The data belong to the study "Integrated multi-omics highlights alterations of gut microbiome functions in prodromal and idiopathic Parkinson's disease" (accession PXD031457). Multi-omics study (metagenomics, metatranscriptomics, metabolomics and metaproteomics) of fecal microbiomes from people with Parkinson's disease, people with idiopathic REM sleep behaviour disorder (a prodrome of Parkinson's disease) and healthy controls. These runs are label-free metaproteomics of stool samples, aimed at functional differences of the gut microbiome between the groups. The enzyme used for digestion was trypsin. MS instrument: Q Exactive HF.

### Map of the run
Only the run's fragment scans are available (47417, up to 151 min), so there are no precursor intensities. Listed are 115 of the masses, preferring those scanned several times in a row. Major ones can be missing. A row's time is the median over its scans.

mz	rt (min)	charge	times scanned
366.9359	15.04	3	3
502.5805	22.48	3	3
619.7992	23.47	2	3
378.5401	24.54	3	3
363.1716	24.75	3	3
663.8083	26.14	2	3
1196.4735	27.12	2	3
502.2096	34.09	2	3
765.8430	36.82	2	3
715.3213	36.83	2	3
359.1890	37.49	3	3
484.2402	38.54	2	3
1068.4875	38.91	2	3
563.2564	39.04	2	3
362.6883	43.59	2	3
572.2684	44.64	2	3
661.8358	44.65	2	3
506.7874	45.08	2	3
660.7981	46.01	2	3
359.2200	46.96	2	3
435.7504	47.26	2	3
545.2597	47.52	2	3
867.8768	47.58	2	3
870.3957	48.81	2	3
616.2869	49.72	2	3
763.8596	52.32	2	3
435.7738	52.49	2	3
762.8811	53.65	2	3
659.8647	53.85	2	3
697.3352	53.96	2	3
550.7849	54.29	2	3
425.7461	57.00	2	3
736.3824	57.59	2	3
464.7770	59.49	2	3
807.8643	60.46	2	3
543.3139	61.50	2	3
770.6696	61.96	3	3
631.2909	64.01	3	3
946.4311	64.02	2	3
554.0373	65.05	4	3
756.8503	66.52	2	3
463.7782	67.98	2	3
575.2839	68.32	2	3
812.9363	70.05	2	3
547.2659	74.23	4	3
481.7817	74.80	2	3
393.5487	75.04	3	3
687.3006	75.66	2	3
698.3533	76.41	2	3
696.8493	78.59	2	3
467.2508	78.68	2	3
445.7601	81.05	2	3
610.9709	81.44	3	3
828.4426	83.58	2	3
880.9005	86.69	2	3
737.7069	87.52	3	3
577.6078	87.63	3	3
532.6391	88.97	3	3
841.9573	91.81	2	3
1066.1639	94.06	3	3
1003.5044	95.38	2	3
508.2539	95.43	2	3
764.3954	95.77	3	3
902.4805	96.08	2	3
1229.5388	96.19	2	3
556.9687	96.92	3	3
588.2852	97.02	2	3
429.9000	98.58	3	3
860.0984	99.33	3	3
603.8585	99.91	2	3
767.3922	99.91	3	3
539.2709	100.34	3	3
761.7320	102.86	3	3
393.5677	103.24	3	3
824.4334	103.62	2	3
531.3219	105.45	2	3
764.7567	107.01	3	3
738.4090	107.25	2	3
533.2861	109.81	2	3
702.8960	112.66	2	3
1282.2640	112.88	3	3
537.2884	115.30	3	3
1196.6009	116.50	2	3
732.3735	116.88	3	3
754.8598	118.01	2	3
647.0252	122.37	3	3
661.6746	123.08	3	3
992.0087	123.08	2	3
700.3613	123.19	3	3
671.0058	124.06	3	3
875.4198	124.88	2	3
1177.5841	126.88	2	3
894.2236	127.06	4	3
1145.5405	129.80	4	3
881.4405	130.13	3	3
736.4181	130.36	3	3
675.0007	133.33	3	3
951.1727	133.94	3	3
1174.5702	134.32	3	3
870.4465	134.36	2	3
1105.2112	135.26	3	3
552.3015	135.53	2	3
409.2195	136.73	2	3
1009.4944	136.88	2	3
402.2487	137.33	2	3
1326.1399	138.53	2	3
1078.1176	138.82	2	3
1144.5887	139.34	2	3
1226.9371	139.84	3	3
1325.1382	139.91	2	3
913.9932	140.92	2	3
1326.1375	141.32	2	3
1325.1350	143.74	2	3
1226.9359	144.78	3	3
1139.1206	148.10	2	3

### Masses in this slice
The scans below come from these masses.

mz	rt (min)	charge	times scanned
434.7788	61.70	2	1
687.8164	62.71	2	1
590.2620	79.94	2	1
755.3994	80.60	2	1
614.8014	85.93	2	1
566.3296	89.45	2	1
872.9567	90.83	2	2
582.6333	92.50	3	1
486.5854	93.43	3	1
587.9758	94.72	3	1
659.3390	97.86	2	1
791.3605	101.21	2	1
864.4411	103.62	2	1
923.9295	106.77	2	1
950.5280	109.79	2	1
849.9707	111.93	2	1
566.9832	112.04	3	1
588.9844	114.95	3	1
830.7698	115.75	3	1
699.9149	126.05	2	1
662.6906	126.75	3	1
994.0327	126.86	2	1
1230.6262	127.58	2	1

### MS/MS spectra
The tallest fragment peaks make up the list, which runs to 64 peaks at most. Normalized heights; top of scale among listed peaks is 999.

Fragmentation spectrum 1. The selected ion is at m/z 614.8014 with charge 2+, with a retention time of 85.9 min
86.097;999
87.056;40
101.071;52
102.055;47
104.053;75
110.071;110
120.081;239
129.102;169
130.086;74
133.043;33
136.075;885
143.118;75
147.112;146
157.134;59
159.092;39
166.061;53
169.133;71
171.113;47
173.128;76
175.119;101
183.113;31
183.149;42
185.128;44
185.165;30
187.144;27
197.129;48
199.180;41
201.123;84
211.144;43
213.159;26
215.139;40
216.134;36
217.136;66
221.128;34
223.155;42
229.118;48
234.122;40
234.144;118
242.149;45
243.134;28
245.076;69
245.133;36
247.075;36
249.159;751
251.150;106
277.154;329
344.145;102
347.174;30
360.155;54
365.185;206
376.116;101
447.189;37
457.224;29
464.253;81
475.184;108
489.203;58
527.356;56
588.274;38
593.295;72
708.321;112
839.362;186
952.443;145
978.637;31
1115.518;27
Labelled peaks: 147.112 is y1 +K | 234.144 is y2 +S | 365.185 is y3 +M | 464.253 is y4 +V | 593.295 is y5 +E | 708.321 is y6 +D | 839.362 is y7 +M | 952.443 is y8 +I | 1115.518 is y9 +Y | 277.154 is b2 +LY | 129.102 is y1-H2O | 130.086 is y1-NH3 | 216.134 is y2-H2O | 347.174 is y3-H2O | 249.159 is a2 | 201.123 is EV-CO internal | 217.136 is IM-CO internal | 229.118 is EV internal | 245.076 is DE internal | 245.133 is IM internal | 247.075 is MD internal | 344.145 is DEV internal | 360.155 is IMD internal | 376.116 is MDE internal | 447.189 is EVMS internal | 475.184 is MDEV internal | 489.203 is IMDE internal | 86.097 is immonium L/I | 102.055 is immonium E | 104.053 is immonium M | 136.075 is immonium Y
Interpretation: LYIMDEVMSK
How sure: 99%
Other possibilities: none close

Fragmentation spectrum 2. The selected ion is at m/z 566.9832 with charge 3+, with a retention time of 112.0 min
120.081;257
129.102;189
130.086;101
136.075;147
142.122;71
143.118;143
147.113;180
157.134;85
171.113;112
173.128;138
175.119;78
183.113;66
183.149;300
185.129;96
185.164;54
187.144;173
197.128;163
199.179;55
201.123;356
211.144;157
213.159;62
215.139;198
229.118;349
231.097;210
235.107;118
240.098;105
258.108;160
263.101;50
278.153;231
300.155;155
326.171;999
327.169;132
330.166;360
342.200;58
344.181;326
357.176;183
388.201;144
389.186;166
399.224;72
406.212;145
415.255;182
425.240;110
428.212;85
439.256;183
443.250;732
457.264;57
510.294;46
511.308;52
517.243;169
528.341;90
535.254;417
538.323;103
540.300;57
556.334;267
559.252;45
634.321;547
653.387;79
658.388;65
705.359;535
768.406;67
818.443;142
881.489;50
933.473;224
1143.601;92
Labelled peaks: 147.113 is y1 +K | 278.153 is y2 +M | 406.212 is y3 +Q | 535.254 is y4 +E | 634.321 is y5 +V | 705.359 is y6 +A | 818.443 is y7 +L | 933.473 is y8 +D | 1143.601 is y10 +PL | 215.139 is b2 +IT | 344.181 is b3 +E | 443.250 is b4 +V | 556.334 is b5 +I | 653.387 is b6 +P | 881.489 is b8 +LD | 129.102 is y1-H2O | 130.086 is y1-NH3 | 388.201 is y3-H2O | 389.186 is y3-NH3 | 517.243 is y4-H2O | 197.128 is b2-H2O | 326.171 is b3-H2O | 425.240 is b4-H2O | 538.323 is b5-H2O | 187.144 is a2 | 415.255 is a4 | 528.341 is a5 | 143.118 is AV-CO internal | 157.134 is LA-CO internal | 171.113 is AV internal | 183.149 is IP-CO internal | 185.129 is LA internal | 185.164 is VI-CO internal | 201.123 is EV-CO internal | 211.144 is IP internal | 213.159 is VI internal | 229.118 is EV internal | 231.097 is TE internal | 240.098 is EQ-H2O internal | 258.108 is EQ internal | 300.155 is DLA internal | 330.166 is TEV internal | 342.200 is EVI internal | 357.176 is VEQ internal | 399.224 is DLAV internal | 428.212 is AVEQ internal | 439.256 is EVIP internal | 510.294 is PLDLA internal
Interpretation: ITEVIPLDLAVEQMK
How sure: 99%
Other possibilities: none close

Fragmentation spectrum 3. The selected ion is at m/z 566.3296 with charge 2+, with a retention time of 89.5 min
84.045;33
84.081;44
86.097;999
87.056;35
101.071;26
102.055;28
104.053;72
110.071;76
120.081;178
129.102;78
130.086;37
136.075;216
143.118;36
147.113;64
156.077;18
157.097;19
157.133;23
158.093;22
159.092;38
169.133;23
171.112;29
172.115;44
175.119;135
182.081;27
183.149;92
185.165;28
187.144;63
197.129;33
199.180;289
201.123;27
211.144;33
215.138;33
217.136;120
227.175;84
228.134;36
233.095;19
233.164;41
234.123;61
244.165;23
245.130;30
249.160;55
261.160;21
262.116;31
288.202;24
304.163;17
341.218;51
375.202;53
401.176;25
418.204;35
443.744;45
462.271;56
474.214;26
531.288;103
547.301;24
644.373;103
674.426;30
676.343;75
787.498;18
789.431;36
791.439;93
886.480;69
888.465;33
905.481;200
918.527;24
Labelled peaks: 175.119 is y1 +R | 304.163 is y2 +E | 418.204 is y3 +N | 531.288 is y4 +L | 644.373 is y5 +I | 791.439 is y6 +F | 905.481 is y7 +N | 227.175 is b2 +LI | 341.218 is b3 +N | 158.093 is y1-NH3 | 401.176 is y3-NH3 | 199.180 is a2 | 228.134 is IN internal | 233.164 is FI-CO internal | 234.123 is NF-CO internal | 261.160 is FI internal | 262.116 is NF internal | 375.202 is INF internal | 84.045 is immonium E-H2O | 86.097 is immonium L/I | 87.056 is immonium N | 102.055 is immonium E | 120.081 is immonium F
Interpretation: LINFILNER
How sure: 99%
Other possibilities: none close

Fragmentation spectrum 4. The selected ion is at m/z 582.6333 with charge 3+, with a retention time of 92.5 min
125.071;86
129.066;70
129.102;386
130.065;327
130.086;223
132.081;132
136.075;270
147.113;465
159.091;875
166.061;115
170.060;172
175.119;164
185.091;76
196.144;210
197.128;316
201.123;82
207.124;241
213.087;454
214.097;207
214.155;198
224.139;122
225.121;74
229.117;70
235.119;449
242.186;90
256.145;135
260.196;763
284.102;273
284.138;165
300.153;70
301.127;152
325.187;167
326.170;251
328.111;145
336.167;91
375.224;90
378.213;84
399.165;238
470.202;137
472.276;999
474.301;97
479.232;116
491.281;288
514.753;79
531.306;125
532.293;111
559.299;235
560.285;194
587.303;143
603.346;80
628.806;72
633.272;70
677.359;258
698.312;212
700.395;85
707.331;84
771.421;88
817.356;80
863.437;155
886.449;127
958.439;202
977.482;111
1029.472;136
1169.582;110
Labelled peaks: 147.113 is y1 +K | 260.196 is y2 +L | 375.224 is y3 +N(deam) | 472.276 is y4 +P | 587.303 is y5 +D | 771.421 is y7 +AL | 886.449 is y8 +D | 1169.582 is y10 +PW | 129.102 is y1-H2O | 130.086 is y1-NH3 | 242.186 is y2-H2O | 224.139 is b2-H2O | 225.121 is b2-NH3 | 325.187 is b3-H2O | 326.170 is b3-NH3 | 559.299 is b5-H2O | 560.285 is b5-NH3 | 958.439 is b8-NH3 | 479.232 is b8-H2O^2 | 1029.472 is b9-NH3 | 514.753 is b9-H2O^2 | 628.806 is b11-H2O^2 | 214.155 is a2 | 185.091 is DP-CO internal | 201.123 is LD-CO internal | 207.124 is PH-CO internal | 213.087 is DP internal | 229.117 is LD internal | 235.119 is PH internal | 256.145 is PW-CO internal | 284.138 is PW internal | 300.153 is DAL internal | 328.111 is DPN(deam) internal | 336.167 is TPH internal | 399.165 is PWD internal | 470.202 is PWDA internal | 633.272 is PHPWD internal | 698.312 is PWDALD internal | 159.091 is immonium W
Interpretation: QLTPHPWDALDPN(deam)LK
How sure: 99%
Other possibilities: none close

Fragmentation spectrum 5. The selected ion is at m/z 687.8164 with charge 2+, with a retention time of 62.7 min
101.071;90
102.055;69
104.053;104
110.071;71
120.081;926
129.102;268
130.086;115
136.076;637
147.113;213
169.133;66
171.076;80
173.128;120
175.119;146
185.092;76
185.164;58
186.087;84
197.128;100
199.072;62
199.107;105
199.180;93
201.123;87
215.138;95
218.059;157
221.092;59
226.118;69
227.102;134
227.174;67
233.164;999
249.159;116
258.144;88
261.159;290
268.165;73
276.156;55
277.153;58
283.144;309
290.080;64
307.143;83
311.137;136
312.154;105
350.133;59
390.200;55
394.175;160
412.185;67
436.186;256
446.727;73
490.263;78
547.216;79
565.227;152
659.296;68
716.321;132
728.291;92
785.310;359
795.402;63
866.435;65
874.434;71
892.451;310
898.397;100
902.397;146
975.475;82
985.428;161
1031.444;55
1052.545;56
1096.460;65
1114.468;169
Labelled peaks: 147.113 is y1 +K | 276.156 is y2 +E | 436.186 is y3 +C(cam) | 565.227 is y4 +E | 728.291 is y5 +Y | 785.310 is y6 +G | 898.397 is y7 +L | 985.428 is y8 +S | 1114.468 is y9 +E | 261.159 is b2 +FI | 390.200 is b3 +E | 129.102 is y1-H2O | 130.086 is y1-NH3 | 258.144 is y2-H2O | 547.216 is y4-H2O | 1096.460 is y9-H2O | 233.164 is a2 | 173.128 is SL-CO internal | 201.123 is SL internal | 221.092 is GY internal | 290.080 is EC(cam) internal | 350.133 is GYE internal | 102.055 is immonium E | 120.081 is immonium F | 136.076 is immonium Y
Interpretation: FIESLGYEC(cam)EK
How sure: 99%
Other possibilities: none close

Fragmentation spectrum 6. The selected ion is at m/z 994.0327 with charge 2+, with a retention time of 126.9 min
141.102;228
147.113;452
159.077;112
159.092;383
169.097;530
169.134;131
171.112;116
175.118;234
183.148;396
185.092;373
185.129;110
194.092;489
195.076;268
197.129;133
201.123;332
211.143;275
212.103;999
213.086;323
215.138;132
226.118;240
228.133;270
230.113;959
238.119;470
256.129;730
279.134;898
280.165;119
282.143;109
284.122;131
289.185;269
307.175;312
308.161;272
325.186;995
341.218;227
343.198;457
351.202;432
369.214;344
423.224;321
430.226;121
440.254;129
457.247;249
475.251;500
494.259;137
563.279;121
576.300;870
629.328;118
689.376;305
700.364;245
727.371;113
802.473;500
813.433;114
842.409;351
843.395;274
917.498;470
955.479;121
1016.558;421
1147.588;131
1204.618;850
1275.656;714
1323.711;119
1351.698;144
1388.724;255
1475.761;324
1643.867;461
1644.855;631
Labelled peaks: 147.113 is y1 +K | 289.185 is y3 +AA | 475.251 is y5 +GE | 576.300 is y6 +T | 689.376 is y7 +I | 802.473 is y8 +L | 917.498 is y9 +D | 1016.558 is y10 +V | 1147.588 is y11 +M | 1204.618 is y12 +G | 1275.656 is y13 +A | 1388.724 is y14 +L | 1475.761 is y15 +S | 1643.867 is y17 +PA | 230.113 is b2 +QT | 343.198 is b3 +L | 440.254 is b4 +P | 201.123 is y2-NH3 | 457.247 is y5-H2O | 629.328 is y13-H2O^2 | 813.433 is y17-H2O^2 | 212.103 is b2-H2O | 213.086 is b2-NH3 | 325.186 is b3-H2O | 423.224 is b4-NH3 | 494.259 is b5-NH3 | 141.102 is PA-CO internal | 159.077 is AS internal | 169.097 is PA internal | 183.148 is LP-CO internal | 185.129 is LA internal | 197.129 is TL-H2O internal | 211.143 is LP internal | 215.138 is TL internal | 238.119 is PAS-H2O internal | 256.129 is PAS internal | 369.214 is LPAS internal
Interpretation: QTLPASLAGMVDLITGEAAK via the M+1 peak
How sure: 99%
Other possibilities: none close

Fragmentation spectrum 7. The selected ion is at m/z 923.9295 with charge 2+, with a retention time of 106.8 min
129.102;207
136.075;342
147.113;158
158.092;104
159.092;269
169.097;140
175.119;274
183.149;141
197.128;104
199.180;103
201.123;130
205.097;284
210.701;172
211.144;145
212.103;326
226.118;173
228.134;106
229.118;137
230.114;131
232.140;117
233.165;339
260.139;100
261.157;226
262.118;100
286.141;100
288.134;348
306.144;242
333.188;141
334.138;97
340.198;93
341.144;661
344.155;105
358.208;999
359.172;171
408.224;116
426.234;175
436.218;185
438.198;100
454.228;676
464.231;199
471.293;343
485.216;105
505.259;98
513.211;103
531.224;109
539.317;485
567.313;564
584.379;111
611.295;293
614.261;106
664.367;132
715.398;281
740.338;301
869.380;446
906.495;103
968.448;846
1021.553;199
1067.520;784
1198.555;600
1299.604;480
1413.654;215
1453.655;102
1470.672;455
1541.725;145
Labelled peaks: 175.119 is y1 +R | 232.140 is y2 +G | 333.188 is y3 +T | 464.231 is y4 +M | 611.295 is y5 +F | 740.338 is y6 +E | 869.380 is y7 +E | 968.448 is y8 +V | 1067.520 is y9 +V | 1198.555 is y10 +M | 1299.604 is y11 +T | 1413.654 is y12 +N | 1470.672 is y13 +G | 205.097 is b2 +FG | 306.144 is b3 +T | 158.092 is y1-NH3 | 1453.655 is y13-NH3 | 288.134 is b3-H2O | 359.172 is b4-H2O | 531.224 is b6-NH3 | 201.123 is VE-CO internal | 212.103 is GTA-H2O internal | 229.118 is VE internal | 230.114 is GTA internal | 344.155 is TAGN internal
Interpretation: FGTAGNTMVVEEFMTGR
How sure: 99%
Other possibilities: none close

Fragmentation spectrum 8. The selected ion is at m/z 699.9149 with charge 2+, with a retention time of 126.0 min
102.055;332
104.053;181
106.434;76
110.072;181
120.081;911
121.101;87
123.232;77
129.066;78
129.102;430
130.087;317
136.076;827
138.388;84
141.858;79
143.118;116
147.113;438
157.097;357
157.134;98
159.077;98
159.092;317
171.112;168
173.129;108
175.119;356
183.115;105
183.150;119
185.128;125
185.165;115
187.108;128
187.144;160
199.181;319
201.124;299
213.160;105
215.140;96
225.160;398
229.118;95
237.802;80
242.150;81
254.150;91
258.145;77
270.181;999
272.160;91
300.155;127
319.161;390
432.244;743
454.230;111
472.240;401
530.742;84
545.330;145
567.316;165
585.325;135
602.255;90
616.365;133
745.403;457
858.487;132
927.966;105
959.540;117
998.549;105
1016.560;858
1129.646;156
Labelled peaks: 147.113 is y1 +K | 319.161 is y3 +GD | 432.244 is y4 +I | 545.330 is y5 +I | 616.365 is y6 +A | 745.403 is y7 +E | 858.487 is y8 +I | 959.540 is y9 +T | 1016.560 is y10 +G | 1129.646 is y11 +I | 157.097 is b2 +VG | 270.181 is b3 +L | 130.087 is y1-NH3 | 998.549 is y10-H2O | 129.102 is a2 | 143.118 is GL-CO internal | 157.134 is AI-CO internal | 159.077 is GT internal | 171.112 is GL internal | 185.128 is AI internal | 187.144 is TI-CO internal | 215.140 is TI internal | 254.150 is IGT-H2O internal | 272.160 is IGT internal | 102.055 is immonium E
Interpretation: VGLIGTIEAIIGDK
How sure: 99%
Other possibilities: none close

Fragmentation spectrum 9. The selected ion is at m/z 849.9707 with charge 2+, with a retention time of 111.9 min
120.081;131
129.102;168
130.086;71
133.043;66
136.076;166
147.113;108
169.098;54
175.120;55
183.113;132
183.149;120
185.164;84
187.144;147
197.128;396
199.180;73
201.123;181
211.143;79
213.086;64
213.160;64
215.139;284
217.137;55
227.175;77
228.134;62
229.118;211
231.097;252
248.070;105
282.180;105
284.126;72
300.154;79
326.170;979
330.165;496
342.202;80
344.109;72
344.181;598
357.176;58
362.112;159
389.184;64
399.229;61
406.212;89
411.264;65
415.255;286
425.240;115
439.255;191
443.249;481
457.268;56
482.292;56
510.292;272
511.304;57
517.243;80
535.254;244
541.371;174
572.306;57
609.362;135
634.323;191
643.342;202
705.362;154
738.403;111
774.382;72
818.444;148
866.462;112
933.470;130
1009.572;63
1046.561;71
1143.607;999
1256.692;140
Same neutral mass as scan 2, in a different charge state and at about the same time. The peaks in common include scan 2's y1, y3, y4, y5, y6, y7, y8 and y10.
Labelled peaks: 147.113 is y1 +K | 406.212 is y3 +QM | 535.254 is y4 +E | 634.323 is y5 +V | 705.362 is y6 +A | 818.444 is y7 +L | 933.470 is y8 +D | 1046.561 is y9 +L | 1143.607 is y10 +P | 572.306 is y10^2 | 1256.692 is y11 +I | 215.139 is b2 +IT | 344.181 is b3 +E | 443.249 is b4 +V | 129.102 is y1-H2O | 130.086 is y1-NH3 | 389.184 is y3-NH3 | 517.243 is y4-H2O | 197.128 is b2-H2O | 326.170 is b3-H2O | 425.240 is b4-H2O | 187.144 is a2 | 415.255 is a4 | 183.149 is IP-CO internal | 185.164 is VI-CO internal | 201.123 is EV-CO internal | 211.143 is IP internal | 213.086 is TE-H2O internal | 213.160 is VI internal | 229.118 is EV internal | 231.097 is TE internal | 300.154 is DLA internal | 330.165 is TEV internal | 342.202 is EVI internal | 357.176 is VEQ internal | 439.255 is EVIP internal | 510.292 is PLDLA internal | 609.362 is PLDLAV internal
Interpretation: ITEVIPLDLAVEQMK
How sure: 99%
Other possibilities: none close

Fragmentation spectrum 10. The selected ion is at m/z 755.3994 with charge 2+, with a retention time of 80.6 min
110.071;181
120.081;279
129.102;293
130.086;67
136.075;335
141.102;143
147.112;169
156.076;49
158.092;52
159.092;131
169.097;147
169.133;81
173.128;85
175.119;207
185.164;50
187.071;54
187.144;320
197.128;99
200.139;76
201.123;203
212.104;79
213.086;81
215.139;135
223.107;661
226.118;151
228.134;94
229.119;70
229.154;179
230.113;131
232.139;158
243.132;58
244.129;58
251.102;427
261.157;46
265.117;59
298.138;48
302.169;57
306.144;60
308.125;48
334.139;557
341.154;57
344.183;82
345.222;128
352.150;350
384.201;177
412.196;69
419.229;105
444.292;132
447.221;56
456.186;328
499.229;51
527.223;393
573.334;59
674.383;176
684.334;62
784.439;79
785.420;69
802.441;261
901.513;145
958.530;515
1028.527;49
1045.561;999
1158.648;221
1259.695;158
Labelled peaks: 175.119 is y1 +R | 232.139 is y2 +G | 345.222 is y3 +L | 444.292 is y4 +V | 573.334 is y5 +E | 674.383 is y6 +T | 802.441 is y7 +Q | 901.513 is y8 +V | 958.530 is y9 +G | 1045.561 is y10 +S | 1158.648 is y11 +I | 1259.695 is y12 +T | 251.102 is b2 +SY | 352.150 is b3 +T | 158.092 is y1-NH3 | 785.420 is y7-NH3 | 1028.527 is y10-NH3 | 334.139 is b3-H2O | 447.221 is b4-H2O | 223.107 is a2 | 173.128 is IS-CO internal | 187.144 is TI-CO internal | 197.128 is TI-H2O internal | 200.139 is VQ-CO internal | 201.123 is IS internal | 212.104 is QT-H2O internal | 215.139 is TI internal | 226.118 is SGV-H2O internal | 228.134 is VQ internal | 229.119 is EV internal | 230.113 is QT internal | 244.129 is SGV internal | 265.117 is YT internal | 302.169 is TIS internal | 136.075 is immonium Y
Interpretation: SYTISGVQTEVLGR
How sure: 99%
Other possibilities: none close

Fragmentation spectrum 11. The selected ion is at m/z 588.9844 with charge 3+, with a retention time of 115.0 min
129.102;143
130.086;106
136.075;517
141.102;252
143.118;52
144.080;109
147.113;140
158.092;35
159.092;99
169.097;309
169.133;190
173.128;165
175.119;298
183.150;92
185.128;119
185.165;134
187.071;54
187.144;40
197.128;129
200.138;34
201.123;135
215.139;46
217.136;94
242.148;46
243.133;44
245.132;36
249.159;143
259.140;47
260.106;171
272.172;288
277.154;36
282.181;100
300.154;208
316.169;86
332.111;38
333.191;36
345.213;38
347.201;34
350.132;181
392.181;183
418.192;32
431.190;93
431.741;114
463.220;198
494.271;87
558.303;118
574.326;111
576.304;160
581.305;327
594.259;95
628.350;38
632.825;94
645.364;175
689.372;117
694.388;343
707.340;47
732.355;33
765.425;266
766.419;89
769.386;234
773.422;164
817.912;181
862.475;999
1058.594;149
Labelled peaks: 175.119 is y1 +R | 347.201 is y3 +AT | 494.271 is y4 +F | 581.305 is y5 +S | 694.388 is y6 +L | 765.425 is y7 +A | 862.475 is y8 +P | 431.741 is y8^2 | 1058.594 is y10 +PV | 277.154 is b2 +IY | 392.181 is b3 +D | 463.220 is b4 +A | 576.304 is b5 +L | 707.340 is b6 +M | 158.092 is y1-NH3 | 817.912 is y15-NH3^2 | 259.140 is b2-H2O | 249.159 is a2 | 141.102 is PA-CO internal | 169.097 is PA internal | 169.133 is PV-CO internal | 173.128 is LS-CO internal | 185.128 is AL internal | 187.071 is DA internal | 197.128 is PV internal | 201.123 is LS internal | 217.136 is LM-CO internal | 245.132 is LM internal | 282.181 is PAL internal | 300.154 is DAL internal | 316.169 is ALM internal | 350.132 is YDA internal | 136.075 is immonium Y
Interpretation: IYDALMPVPALSFATR
How sure: 99%
Other possibilities: none close

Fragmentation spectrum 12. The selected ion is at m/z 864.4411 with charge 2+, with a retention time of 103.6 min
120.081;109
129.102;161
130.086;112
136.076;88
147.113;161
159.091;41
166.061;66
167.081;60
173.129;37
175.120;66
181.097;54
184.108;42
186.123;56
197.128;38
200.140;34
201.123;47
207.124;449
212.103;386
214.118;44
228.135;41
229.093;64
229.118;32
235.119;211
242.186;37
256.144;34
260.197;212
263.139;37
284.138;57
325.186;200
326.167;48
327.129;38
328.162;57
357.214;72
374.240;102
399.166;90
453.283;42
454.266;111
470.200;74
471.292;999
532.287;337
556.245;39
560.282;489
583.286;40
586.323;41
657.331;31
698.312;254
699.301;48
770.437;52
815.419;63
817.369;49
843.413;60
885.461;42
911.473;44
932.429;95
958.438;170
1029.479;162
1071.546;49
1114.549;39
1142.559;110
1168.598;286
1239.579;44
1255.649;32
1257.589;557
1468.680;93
Labelled peaks: 147.113 is y1 +K | 260.197 is y2 +L | 374.240 is y3 +N | 471.292 is y4 +P | 586.323 is y5 +D | 770.437 is y7 +AL | 885.461 is y8 +D | 1071.546 is y9 +W | 1168.598 is y10 +P | 326.167 is b3 +(pyro)-QLT | 560.282 is b5 +PH | 657.331 is b6 +P | 843.413 is b7 +W | 958.438 is b8 +D | 1029.479 is b9 +A | 1142.559 is b10 +L | 1257.589 is b11 +D | 1468.680 is b13 +PN | 129.102 is y1-H2O | 130.086 is y1-NH3 | 242.186 is y2-H2O | 357.214 is y3-NH3 | 453.283 is y4-H2O | 454.266 is y4-NH3 | 1239.579 is b11-H2O | 197.128 is a2 | 532.287 is a5 | 815.419 is a7 | 184.108 is PN-CO internal | 200.140 is NL-CO internal | 201.123 is LD-CO internal | 207.124 is PH-CO internal | 212.103 is PN internal | 228.135 is NL internal | 229.118 is LD internal | 235.119 is PH internal | 256.144 is PW-CO internal | 284.138 is PW internal | 325.186 is PNL internal | 327.129 is DPN internal | 399.166 is PWD internal | 470.200 is PWDA internal | 583.286 is PWDAL internal | 698.312 is PWDALD internal | 159.091 is immonium W
Interpretation: (pyro)-QLTPHPWDALDPNLK
How sure: 99%
Other possibilities: none close

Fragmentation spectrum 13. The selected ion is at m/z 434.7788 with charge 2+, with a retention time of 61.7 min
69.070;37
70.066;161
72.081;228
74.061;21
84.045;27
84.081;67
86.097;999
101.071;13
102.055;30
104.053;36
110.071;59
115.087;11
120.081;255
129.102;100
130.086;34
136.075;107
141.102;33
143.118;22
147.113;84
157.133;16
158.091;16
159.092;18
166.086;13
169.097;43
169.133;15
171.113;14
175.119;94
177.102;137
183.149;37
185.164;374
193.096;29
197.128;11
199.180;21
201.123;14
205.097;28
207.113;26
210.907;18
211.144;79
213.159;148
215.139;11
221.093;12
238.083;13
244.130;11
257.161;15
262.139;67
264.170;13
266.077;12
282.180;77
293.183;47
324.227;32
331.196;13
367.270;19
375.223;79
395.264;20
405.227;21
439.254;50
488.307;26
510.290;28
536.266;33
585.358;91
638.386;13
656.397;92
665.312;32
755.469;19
Labelled peaks: 147.113 is y1 +K | 262.139 is y2 +D | 375.223 is y3 +L | 488.307 is y4 +L | 585.358 is y5 +P | 293.183 is y5^2 | 656.397 is y6 +A | 755.469 is y7 +V | 213.159 is b2 +IV | 129.102 is y1-H2O | 130.086 is y1-NH3 | 244.130 is y2-H2O | 638.386 is y6-H2O | 185.164 is a2 | 141.102 is AP-CO internal | 143.118 is VA-CO internal | 169.097 is AP internal | 171.113 is VA internal | 183.149 is PL-CO internal | 211.144 is PL internal | 282.180 is APL internal | 324.227 is PLL internal | 395.264 is APLL internal | 439.254 is PLLD internal | 70.066 is immonium P | 72.081 is immonium V | 84.081 is immonium K-NH3 | 86.097 is immonium L/I
Interpretation: IVAPLLDK
How sure: 99%
Other possibilities: none close

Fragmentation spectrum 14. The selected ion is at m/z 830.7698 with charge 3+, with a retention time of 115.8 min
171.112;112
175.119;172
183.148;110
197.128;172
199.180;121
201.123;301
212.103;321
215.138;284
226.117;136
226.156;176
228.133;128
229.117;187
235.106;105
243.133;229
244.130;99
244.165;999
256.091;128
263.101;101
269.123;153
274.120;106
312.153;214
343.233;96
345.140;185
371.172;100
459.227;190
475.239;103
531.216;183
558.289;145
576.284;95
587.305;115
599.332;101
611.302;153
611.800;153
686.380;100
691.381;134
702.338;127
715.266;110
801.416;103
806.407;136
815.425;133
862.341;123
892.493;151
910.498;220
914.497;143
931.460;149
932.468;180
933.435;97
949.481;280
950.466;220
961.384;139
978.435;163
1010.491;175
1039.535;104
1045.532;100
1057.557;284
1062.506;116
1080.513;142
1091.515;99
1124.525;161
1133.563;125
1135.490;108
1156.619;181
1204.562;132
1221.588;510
Labelled peaks: 244.165 is y2 +PK | 343.233 is y3 +V | 691.381 is y6 +NSF | 806.407 is y7 +D | 1010.491 is y9 +GF | 1124.525 is y10 +N | 1221.588 is y11 +P | 611.302 is y11^2 | 243.133 is b2 +EL | 599.332 is b5 +LDK | 910.498 is b8 +PVD | 1057.557 is b9 +F | 1156.619 is b10 +V | 226.156 is y2-H2O | 1204.562 is y11-NH3 | 892.493 is b8-H2O | 1039.535 is b9-H2O | 215.138 is a2 | 269.123 is PNG internal | 312.153 is PVD internal | 531.216 is PNGFD internal | 558.289 is PVDFV internal | 611.800 is y11^2+i
Interpretation: ELLDKPVDFVLPNGFDNSFVPK
How sure: 99%
Other possibilities: none close

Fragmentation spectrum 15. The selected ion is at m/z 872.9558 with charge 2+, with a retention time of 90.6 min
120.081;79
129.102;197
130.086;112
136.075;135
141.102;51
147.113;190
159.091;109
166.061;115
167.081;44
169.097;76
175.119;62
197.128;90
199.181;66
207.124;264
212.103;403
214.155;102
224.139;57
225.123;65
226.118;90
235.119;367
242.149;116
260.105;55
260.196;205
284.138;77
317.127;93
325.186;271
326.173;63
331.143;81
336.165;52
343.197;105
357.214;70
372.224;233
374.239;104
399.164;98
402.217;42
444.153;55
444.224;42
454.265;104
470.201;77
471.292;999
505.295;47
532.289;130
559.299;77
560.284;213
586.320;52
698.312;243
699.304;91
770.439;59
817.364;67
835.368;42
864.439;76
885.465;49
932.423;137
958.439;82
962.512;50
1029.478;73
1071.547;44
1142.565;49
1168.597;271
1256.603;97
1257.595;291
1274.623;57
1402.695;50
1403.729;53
Relative to scan 4, this peptide measures about 0.98 Da lighter. Shared peaks include that scan's y1 and y2. Moved by the same mass: that scan's y3 to 374.239, y4 to 471.292, y5 to 586.320, y7 to 770.439, y8 to 885.465.
Labelled peaks: 147.113 is y1 +K | 260.196 is y2 +L | 374.239 is y3 +N | 471.292 is y4 +P | 586.320 is y5 +D | 770.439 is y7 +AL | 885.465 is y8 +D | 1071.547 is y9 +W | 1168.597 is y10 +P | 242.149 is b2 +QL | 343.197 is b3 +T | 1274.623 is b11 | 129.102 is y1-H2O | 130.086 is y1-NH3 | 357.214 is y3-NH3 | 454.265 is y4-NH3 | 224.139 is b2-H2O | 225.123 is b2-NH3 | 325.186 is b3-H2O | 326.173 is b3-NH3 | 559.299 is b5-H2O | 560.284 is b5-NH3 | 958.439 is b8-NH3 | 1029.478 is b9-NH3 | 1142.565 is b10-NH3 | 1256.603 is b11-H2O | 1257.595 is b11-NH3 | 214.155 is a2 | 864.439 is precursor-NH3^2 | 207.124 is PH-CO internal | 212.103 is PN internal | 235.119 is PH internal | 284.138 is PW internal | 336.165 is TPH internal | 399.164 is PWD internal | 470.201 is PWDA internal | 698.312 is PWDALD internal | 159.091 is immonium W
Interpretation: QLTPHPWDALDPNLK
How sure: 99%
Other possibilities: none close

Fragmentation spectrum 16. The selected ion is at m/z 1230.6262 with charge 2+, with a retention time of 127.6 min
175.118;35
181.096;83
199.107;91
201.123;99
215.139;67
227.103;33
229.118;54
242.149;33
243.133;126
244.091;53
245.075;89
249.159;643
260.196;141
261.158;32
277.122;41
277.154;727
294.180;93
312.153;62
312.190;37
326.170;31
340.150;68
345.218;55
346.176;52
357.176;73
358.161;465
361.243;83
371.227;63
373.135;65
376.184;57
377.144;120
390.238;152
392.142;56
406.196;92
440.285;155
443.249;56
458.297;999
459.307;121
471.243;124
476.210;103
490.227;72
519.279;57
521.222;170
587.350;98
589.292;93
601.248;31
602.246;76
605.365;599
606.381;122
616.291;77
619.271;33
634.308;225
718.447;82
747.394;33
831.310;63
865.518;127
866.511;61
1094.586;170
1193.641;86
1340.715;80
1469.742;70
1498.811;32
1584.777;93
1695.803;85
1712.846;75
Labelled peaks: no ion series assigned
Interpretation: unknown

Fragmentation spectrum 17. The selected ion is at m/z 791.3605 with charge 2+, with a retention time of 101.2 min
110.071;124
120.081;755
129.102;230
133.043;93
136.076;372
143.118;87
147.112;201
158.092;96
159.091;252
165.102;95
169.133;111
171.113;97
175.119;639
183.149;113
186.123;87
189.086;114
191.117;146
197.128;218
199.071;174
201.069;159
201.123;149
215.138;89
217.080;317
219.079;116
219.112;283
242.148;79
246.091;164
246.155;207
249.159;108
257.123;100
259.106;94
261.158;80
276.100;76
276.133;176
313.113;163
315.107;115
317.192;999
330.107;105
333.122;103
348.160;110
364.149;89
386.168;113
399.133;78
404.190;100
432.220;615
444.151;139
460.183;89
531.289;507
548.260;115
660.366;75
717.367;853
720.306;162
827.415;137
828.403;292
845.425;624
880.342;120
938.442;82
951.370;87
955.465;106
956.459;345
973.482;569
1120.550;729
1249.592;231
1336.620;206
Labelled peaks: 175.119 is y1 +R | 246.155 is y2 +A | 317.192 is y3 +A | 432.220 is y4 +D | 531.289 is y5 +V | 717.367 is y6 +W | 845.425 is y7 +Q | 973.482 is y8 +Q | 1120.550 is y9 +F | 1249.592 is y10 +E | 1336.620 is y11 +S | 246.091 is b3 +GGM | 333.122 is b4 +S | 158.092 is y1-NH3 | 827.415 is y7-H2O | 828.403 is y7-NH3 | 955.465 is y8-H2O | 956.459 is y8-NH3 | 444.151 is b5-H2O | 189.086 is SE-CO internal | 199.071 is SE-H2O internal | 201.069 is MS-H2O internal | 217.080 is SE internal | 219.079 is MS internal | 257.123 is QQ internal | 276.100 is GMS internal | 276.133 is FQ internal | 364.149 is SEF internal | 404.190 is FQQ internal | 120.081 is immonium F | 159.091 is immonium W
Interpretation: GGMSEFQQWVDAAR
How sure: 99%
Other possibilities: none close

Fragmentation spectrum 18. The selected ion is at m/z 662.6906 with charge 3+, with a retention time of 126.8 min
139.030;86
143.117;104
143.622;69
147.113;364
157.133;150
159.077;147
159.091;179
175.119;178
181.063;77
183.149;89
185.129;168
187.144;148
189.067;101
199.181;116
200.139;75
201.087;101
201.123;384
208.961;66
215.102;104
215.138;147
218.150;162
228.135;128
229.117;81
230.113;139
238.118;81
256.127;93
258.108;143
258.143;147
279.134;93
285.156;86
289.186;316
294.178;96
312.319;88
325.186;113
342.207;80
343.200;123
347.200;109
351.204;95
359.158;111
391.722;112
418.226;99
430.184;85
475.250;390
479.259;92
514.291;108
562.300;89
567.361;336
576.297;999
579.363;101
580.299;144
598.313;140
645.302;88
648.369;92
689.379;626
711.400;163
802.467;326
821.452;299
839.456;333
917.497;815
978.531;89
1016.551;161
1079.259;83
Labelled peaks: 147.113 is y1 +K | 218.150 is y2 +A | 289.186 is y3 +A | 418.226 is y4 +E | 475.250 is y5 +G | 576.297 is y6 +T | 689.379 is y7 +I | 802.467 is y8 +L | 917.497 is y9 +D | 1016.551 is y10 +V | 230.113 is b2 +QT | 343.200 is b3 +L | 598.313 is b6 +PAS | 711.400 is b7 +L | 839.456 is b9 +AG | 200.139 is y2-H2O | 201.123 is y2-NH3 | 325.186 is b3-H2O | 580.299 is b6-H2O | 821.452 is b9-H2O | 157.133 is LA-CO internal | 159.077 is AS internal | 185.129 is LA internal | 187.144 is TL-CO internal | 189.067 is GM internal | 201.087 is EA internal | 215.102 is VD internal | 215.138 is TL internal | 229.117 is DL internal | 238.118 is PAS-H2O internal | 256.127 is PAS internal | 258.108 is GEA internal
Interpretation: QTLPASLAGMVDLITGEAAK
How sure: 99%
Other possibilities: none close

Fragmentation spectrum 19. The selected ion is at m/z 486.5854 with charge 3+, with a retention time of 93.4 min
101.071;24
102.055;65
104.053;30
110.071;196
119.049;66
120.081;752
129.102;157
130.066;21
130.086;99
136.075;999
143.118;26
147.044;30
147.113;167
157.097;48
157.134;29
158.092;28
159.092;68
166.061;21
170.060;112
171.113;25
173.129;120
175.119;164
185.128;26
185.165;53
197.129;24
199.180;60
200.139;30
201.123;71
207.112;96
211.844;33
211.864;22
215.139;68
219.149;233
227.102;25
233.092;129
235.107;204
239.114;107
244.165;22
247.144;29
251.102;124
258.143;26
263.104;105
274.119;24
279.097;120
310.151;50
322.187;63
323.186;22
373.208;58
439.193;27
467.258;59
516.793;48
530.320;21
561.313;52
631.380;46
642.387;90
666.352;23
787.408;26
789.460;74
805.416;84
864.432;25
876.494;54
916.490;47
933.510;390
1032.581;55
Labelled peaks: 147.113 is y1 +K | 373.208 is y3 +PE | 642.387 is y5 +LR | 789.460 is y6 +F | 876.494 is y7 +S | 933.510 is y8 +G | 467.258 is y8^2 | 1032.581 is y9 +V | 516.793 is y9^2 | 279.097 is b2 +YD | 129.102 is y1-H2O | 130.086 is y1-NH3 | 258.143 is y2-H2O | 130.066 is y2-NH3^2 | 916.490 is y8-NH3 | 251.102 is a2 | 157.097 is VG internal | 207.112 is SF-CO internal | 219.149 is FV-CO internal | 227.102 is PE internal | 235.107 is SF internal | 247.144 is FV internal | 263.104 is DF internal | 102.055 is immonium E | 120.081 is immonium F | 136.075 is immonium Y
Interpretation: YDFVGSFLRPEK
How sure: 99%
Other possibilities: none close

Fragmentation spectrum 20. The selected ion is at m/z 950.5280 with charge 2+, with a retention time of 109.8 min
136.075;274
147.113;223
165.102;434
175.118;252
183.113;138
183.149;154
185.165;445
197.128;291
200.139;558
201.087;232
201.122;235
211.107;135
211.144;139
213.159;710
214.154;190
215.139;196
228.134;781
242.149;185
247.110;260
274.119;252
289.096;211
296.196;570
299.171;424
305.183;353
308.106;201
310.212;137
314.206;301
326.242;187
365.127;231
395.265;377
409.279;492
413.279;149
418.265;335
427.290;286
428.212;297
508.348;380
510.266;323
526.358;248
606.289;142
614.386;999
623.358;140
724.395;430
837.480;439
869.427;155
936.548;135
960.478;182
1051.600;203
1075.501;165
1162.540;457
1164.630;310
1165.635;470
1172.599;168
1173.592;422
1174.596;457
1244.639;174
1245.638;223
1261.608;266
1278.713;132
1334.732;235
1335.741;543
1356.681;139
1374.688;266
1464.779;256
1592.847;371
Labelled peaks: 147.113 is y1 +K | 305.183 is y3 +GT | 418.265 is y4 +L | 614.386 is y6 +PV | 960.478 is y9 +C(cam)GE | 1075.501 is y10 +D | 1162.540 is y11 +S | 1261.608 is y12 +V | 1374.688 is y13 +L | 213.159 is b2 +IV | 326.242 is b3 +L | 427.290 is b4 +T | 526.358 is b5 +V | 1356.681 is y13-H2O | 409.279 is b4-H2O | 508.348 is b5-H2O | 1464.779 is b14-H2O | 185.165 is a2 | 296.196 is VLT-H2O internal | 310.212 is PVL internal | 314.206 is VLT internal
Interpretation: IVLTVLVSDC(cam)GEPVLGTK
How sure: 99%
Other possibilities: none close
Probably mixed in: NLAEVQAPLENLWDGTK (2+), giving 228.134 is b2 | 299.171 is b3 | 428.212 is b4 | 606.289 is y5 | 1172.599 is y10

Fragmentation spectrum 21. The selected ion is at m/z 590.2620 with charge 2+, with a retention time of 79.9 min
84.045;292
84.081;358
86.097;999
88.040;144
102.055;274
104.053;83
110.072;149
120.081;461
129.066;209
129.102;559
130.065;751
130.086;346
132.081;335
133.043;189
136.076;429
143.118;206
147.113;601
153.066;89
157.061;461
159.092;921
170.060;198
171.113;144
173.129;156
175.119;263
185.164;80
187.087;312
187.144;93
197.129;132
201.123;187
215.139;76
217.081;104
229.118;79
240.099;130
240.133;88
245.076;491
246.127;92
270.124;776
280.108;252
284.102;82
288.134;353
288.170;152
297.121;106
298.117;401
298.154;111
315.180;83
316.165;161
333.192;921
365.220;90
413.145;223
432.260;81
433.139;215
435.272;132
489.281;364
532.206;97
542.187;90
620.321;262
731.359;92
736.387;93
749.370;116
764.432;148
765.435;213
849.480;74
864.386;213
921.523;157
Labelled peaks: 147.113 is y1 +K | 333.192 is y2 +W | 432.260 is y3 +V | 489.281 is y4 +G | 620.321 is y5 +M | 749.370 is y6 +E | 864.386 is y7 +D | 129.102 is y1-H2O | 130.086 is y1-NH3 | 315.180 is y2-H2O | 316.165 is y2-NH3 | 731.359 is y6-H2O | 298.117 is b2-H2O | 413.145 is b3-H2O | 542.187 is b4-H2O | 102.055 is a1 | 288.134 is a2 | 433.139 is DEMG internal | 84.045 is immonium E-H2O | 84.081 is immonium K-NH3 | 88.040 is immonium D | 104.053 is immonium M | 159.092 is immonium W
Interpretation: EWDEMGVWK
How sure: 99%
Other possibilities: none close

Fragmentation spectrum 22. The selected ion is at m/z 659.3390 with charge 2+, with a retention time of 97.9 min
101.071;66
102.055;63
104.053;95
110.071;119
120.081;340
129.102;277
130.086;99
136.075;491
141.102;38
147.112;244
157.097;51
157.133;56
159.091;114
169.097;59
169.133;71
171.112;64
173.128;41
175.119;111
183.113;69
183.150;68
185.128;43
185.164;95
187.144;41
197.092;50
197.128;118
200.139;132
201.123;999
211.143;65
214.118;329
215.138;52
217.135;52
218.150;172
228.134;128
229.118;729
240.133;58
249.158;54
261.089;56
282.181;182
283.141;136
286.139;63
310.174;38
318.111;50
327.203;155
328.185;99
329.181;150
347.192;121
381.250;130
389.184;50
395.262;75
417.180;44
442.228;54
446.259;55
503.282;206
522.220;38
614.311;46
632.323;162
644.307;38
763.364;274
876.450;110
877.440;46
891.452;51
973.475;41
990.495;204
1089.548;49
Labelled peaks: 147.112 is y1 +K | 218.150 is y2 +A | 347.192 is y3 +E | 446.259 is y4 +V | 503.282 is y5 +G | 632.323 is y6 +E | 763.364 is y7 +M | 876.450 is y8 +L | 990.495 is y9 +N | 229.118 is b2 +DL | 328.185 is b3 +V | 442.228 is b4 +N | 129.102 is y1-H2O | 130.086 is y1-NH3 | 200.139 is y2-H2O | 329.181 is y3-H2O | 614.311 is y6-H2O | 310.174 is b3-H2O | 201.123 is a2 | 157.097 is GV internal | 214.118 is VN internal | 228.134 is NL internal | 261.089 is ME internal | 286.139 is EGV internal | 318.111 is MEG internal | 327.203 is LVN internal | 417.180 is MEGV internal | 102.055 is immonium E | 104.053 is immonium M
Interpretation: DLVNLMEGVEAK
How sure: 99%
Other possibilities: none close

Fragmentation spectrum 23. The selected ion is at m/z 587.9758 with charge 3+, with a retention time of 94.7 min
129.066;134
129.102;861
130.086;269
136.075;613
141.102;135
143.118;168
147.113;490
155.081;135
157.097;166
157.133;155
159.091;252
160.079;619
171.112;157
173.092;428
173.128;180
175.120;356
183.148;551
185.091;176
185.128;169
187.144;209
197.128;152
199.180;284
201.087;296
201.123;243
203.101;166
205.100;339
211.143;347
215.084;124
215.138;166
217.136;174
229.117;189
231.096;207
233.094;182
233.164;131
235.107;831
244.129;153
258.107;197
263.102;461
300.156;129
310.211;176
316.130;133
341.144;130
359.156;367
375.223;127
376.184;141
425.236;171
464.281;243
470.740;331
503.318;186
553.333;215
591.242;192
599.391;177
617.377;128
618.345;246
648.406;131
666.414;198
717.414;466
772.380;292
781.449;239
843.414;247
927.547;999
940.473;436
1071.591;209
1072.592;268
Labelled peaks: 147.113 is y1 +K | 375.223 is y3 +LD | 503.318 is y4 +K | 618.345 is y5 +D | 717.414 is y6 +V | 927.547 is y8 +PI | 464.281 is y8^2 | 233.094 is b2 +MT | 591.242 is b5 +TEQ | 129.102 is y1-H2O | 130.086 is y1-NH3 | 244.129 is y2-H2O | 215.084 is b2-H2O | 316.130 is b3-H2O | 205.100 is a2 | 310.211 is PIV internal | 341.144 is TEQ-H2O internal | 359.156 is TEQ internal | 425.236 is PIVD internal | 553.333 is PIVDK internal | 666.414 is PIVDKL internal
Interpretation: MTTEQMLPIVDKLDK
How sure: 99%
Other possibilities: none close

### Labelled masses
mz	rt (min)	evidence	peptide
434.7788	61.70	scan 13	IVAPLLDK
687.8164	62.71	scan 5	FIESLGYEC(cam)EK
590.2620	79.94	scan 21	EWDEMGVWK
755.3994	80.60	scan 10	SYTISGVQTEVLGR
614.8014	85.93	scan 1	LYIMDEVMSK
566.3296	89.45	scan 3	LINFILNER
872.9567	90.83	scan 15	QLTPHPWDALDPNLK
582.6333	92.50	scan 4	QLTPHPWDALDPN(deam)LK
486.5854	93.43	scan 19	YDFVGSFLRPEK
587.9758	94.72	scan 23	MTTEQMLPIVDKLDK
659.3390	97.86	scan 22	DLVNLMEGVEAK
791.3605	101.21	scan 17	GGMSEFQQWVDAAR
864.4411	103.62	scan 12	(pyro)-QLTPHPWDALDPNLK
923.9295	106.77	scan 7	FGTAGNTMVVEEFMTGR
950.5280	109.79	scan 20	IVLTVLVSDC(cam)GEPVLGTK
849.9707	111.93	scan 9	ITEVIPLDLAVEQMK
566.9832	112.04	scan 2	ITEVIPLDLAVEQMK
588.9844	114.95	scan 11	IYDALMPVPALSFATR
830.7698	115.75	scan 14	ELLDKPVDFVLPNGFDNSFVPK
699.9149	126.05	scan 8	VGLIGTIEAIIGDK
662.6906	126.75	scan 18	QTLPASLAGMVDLITGEAAK
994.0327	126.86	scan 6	QTLPASLAGMVDLITGEAAK via the M+1 peak
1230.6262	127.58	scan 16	unknown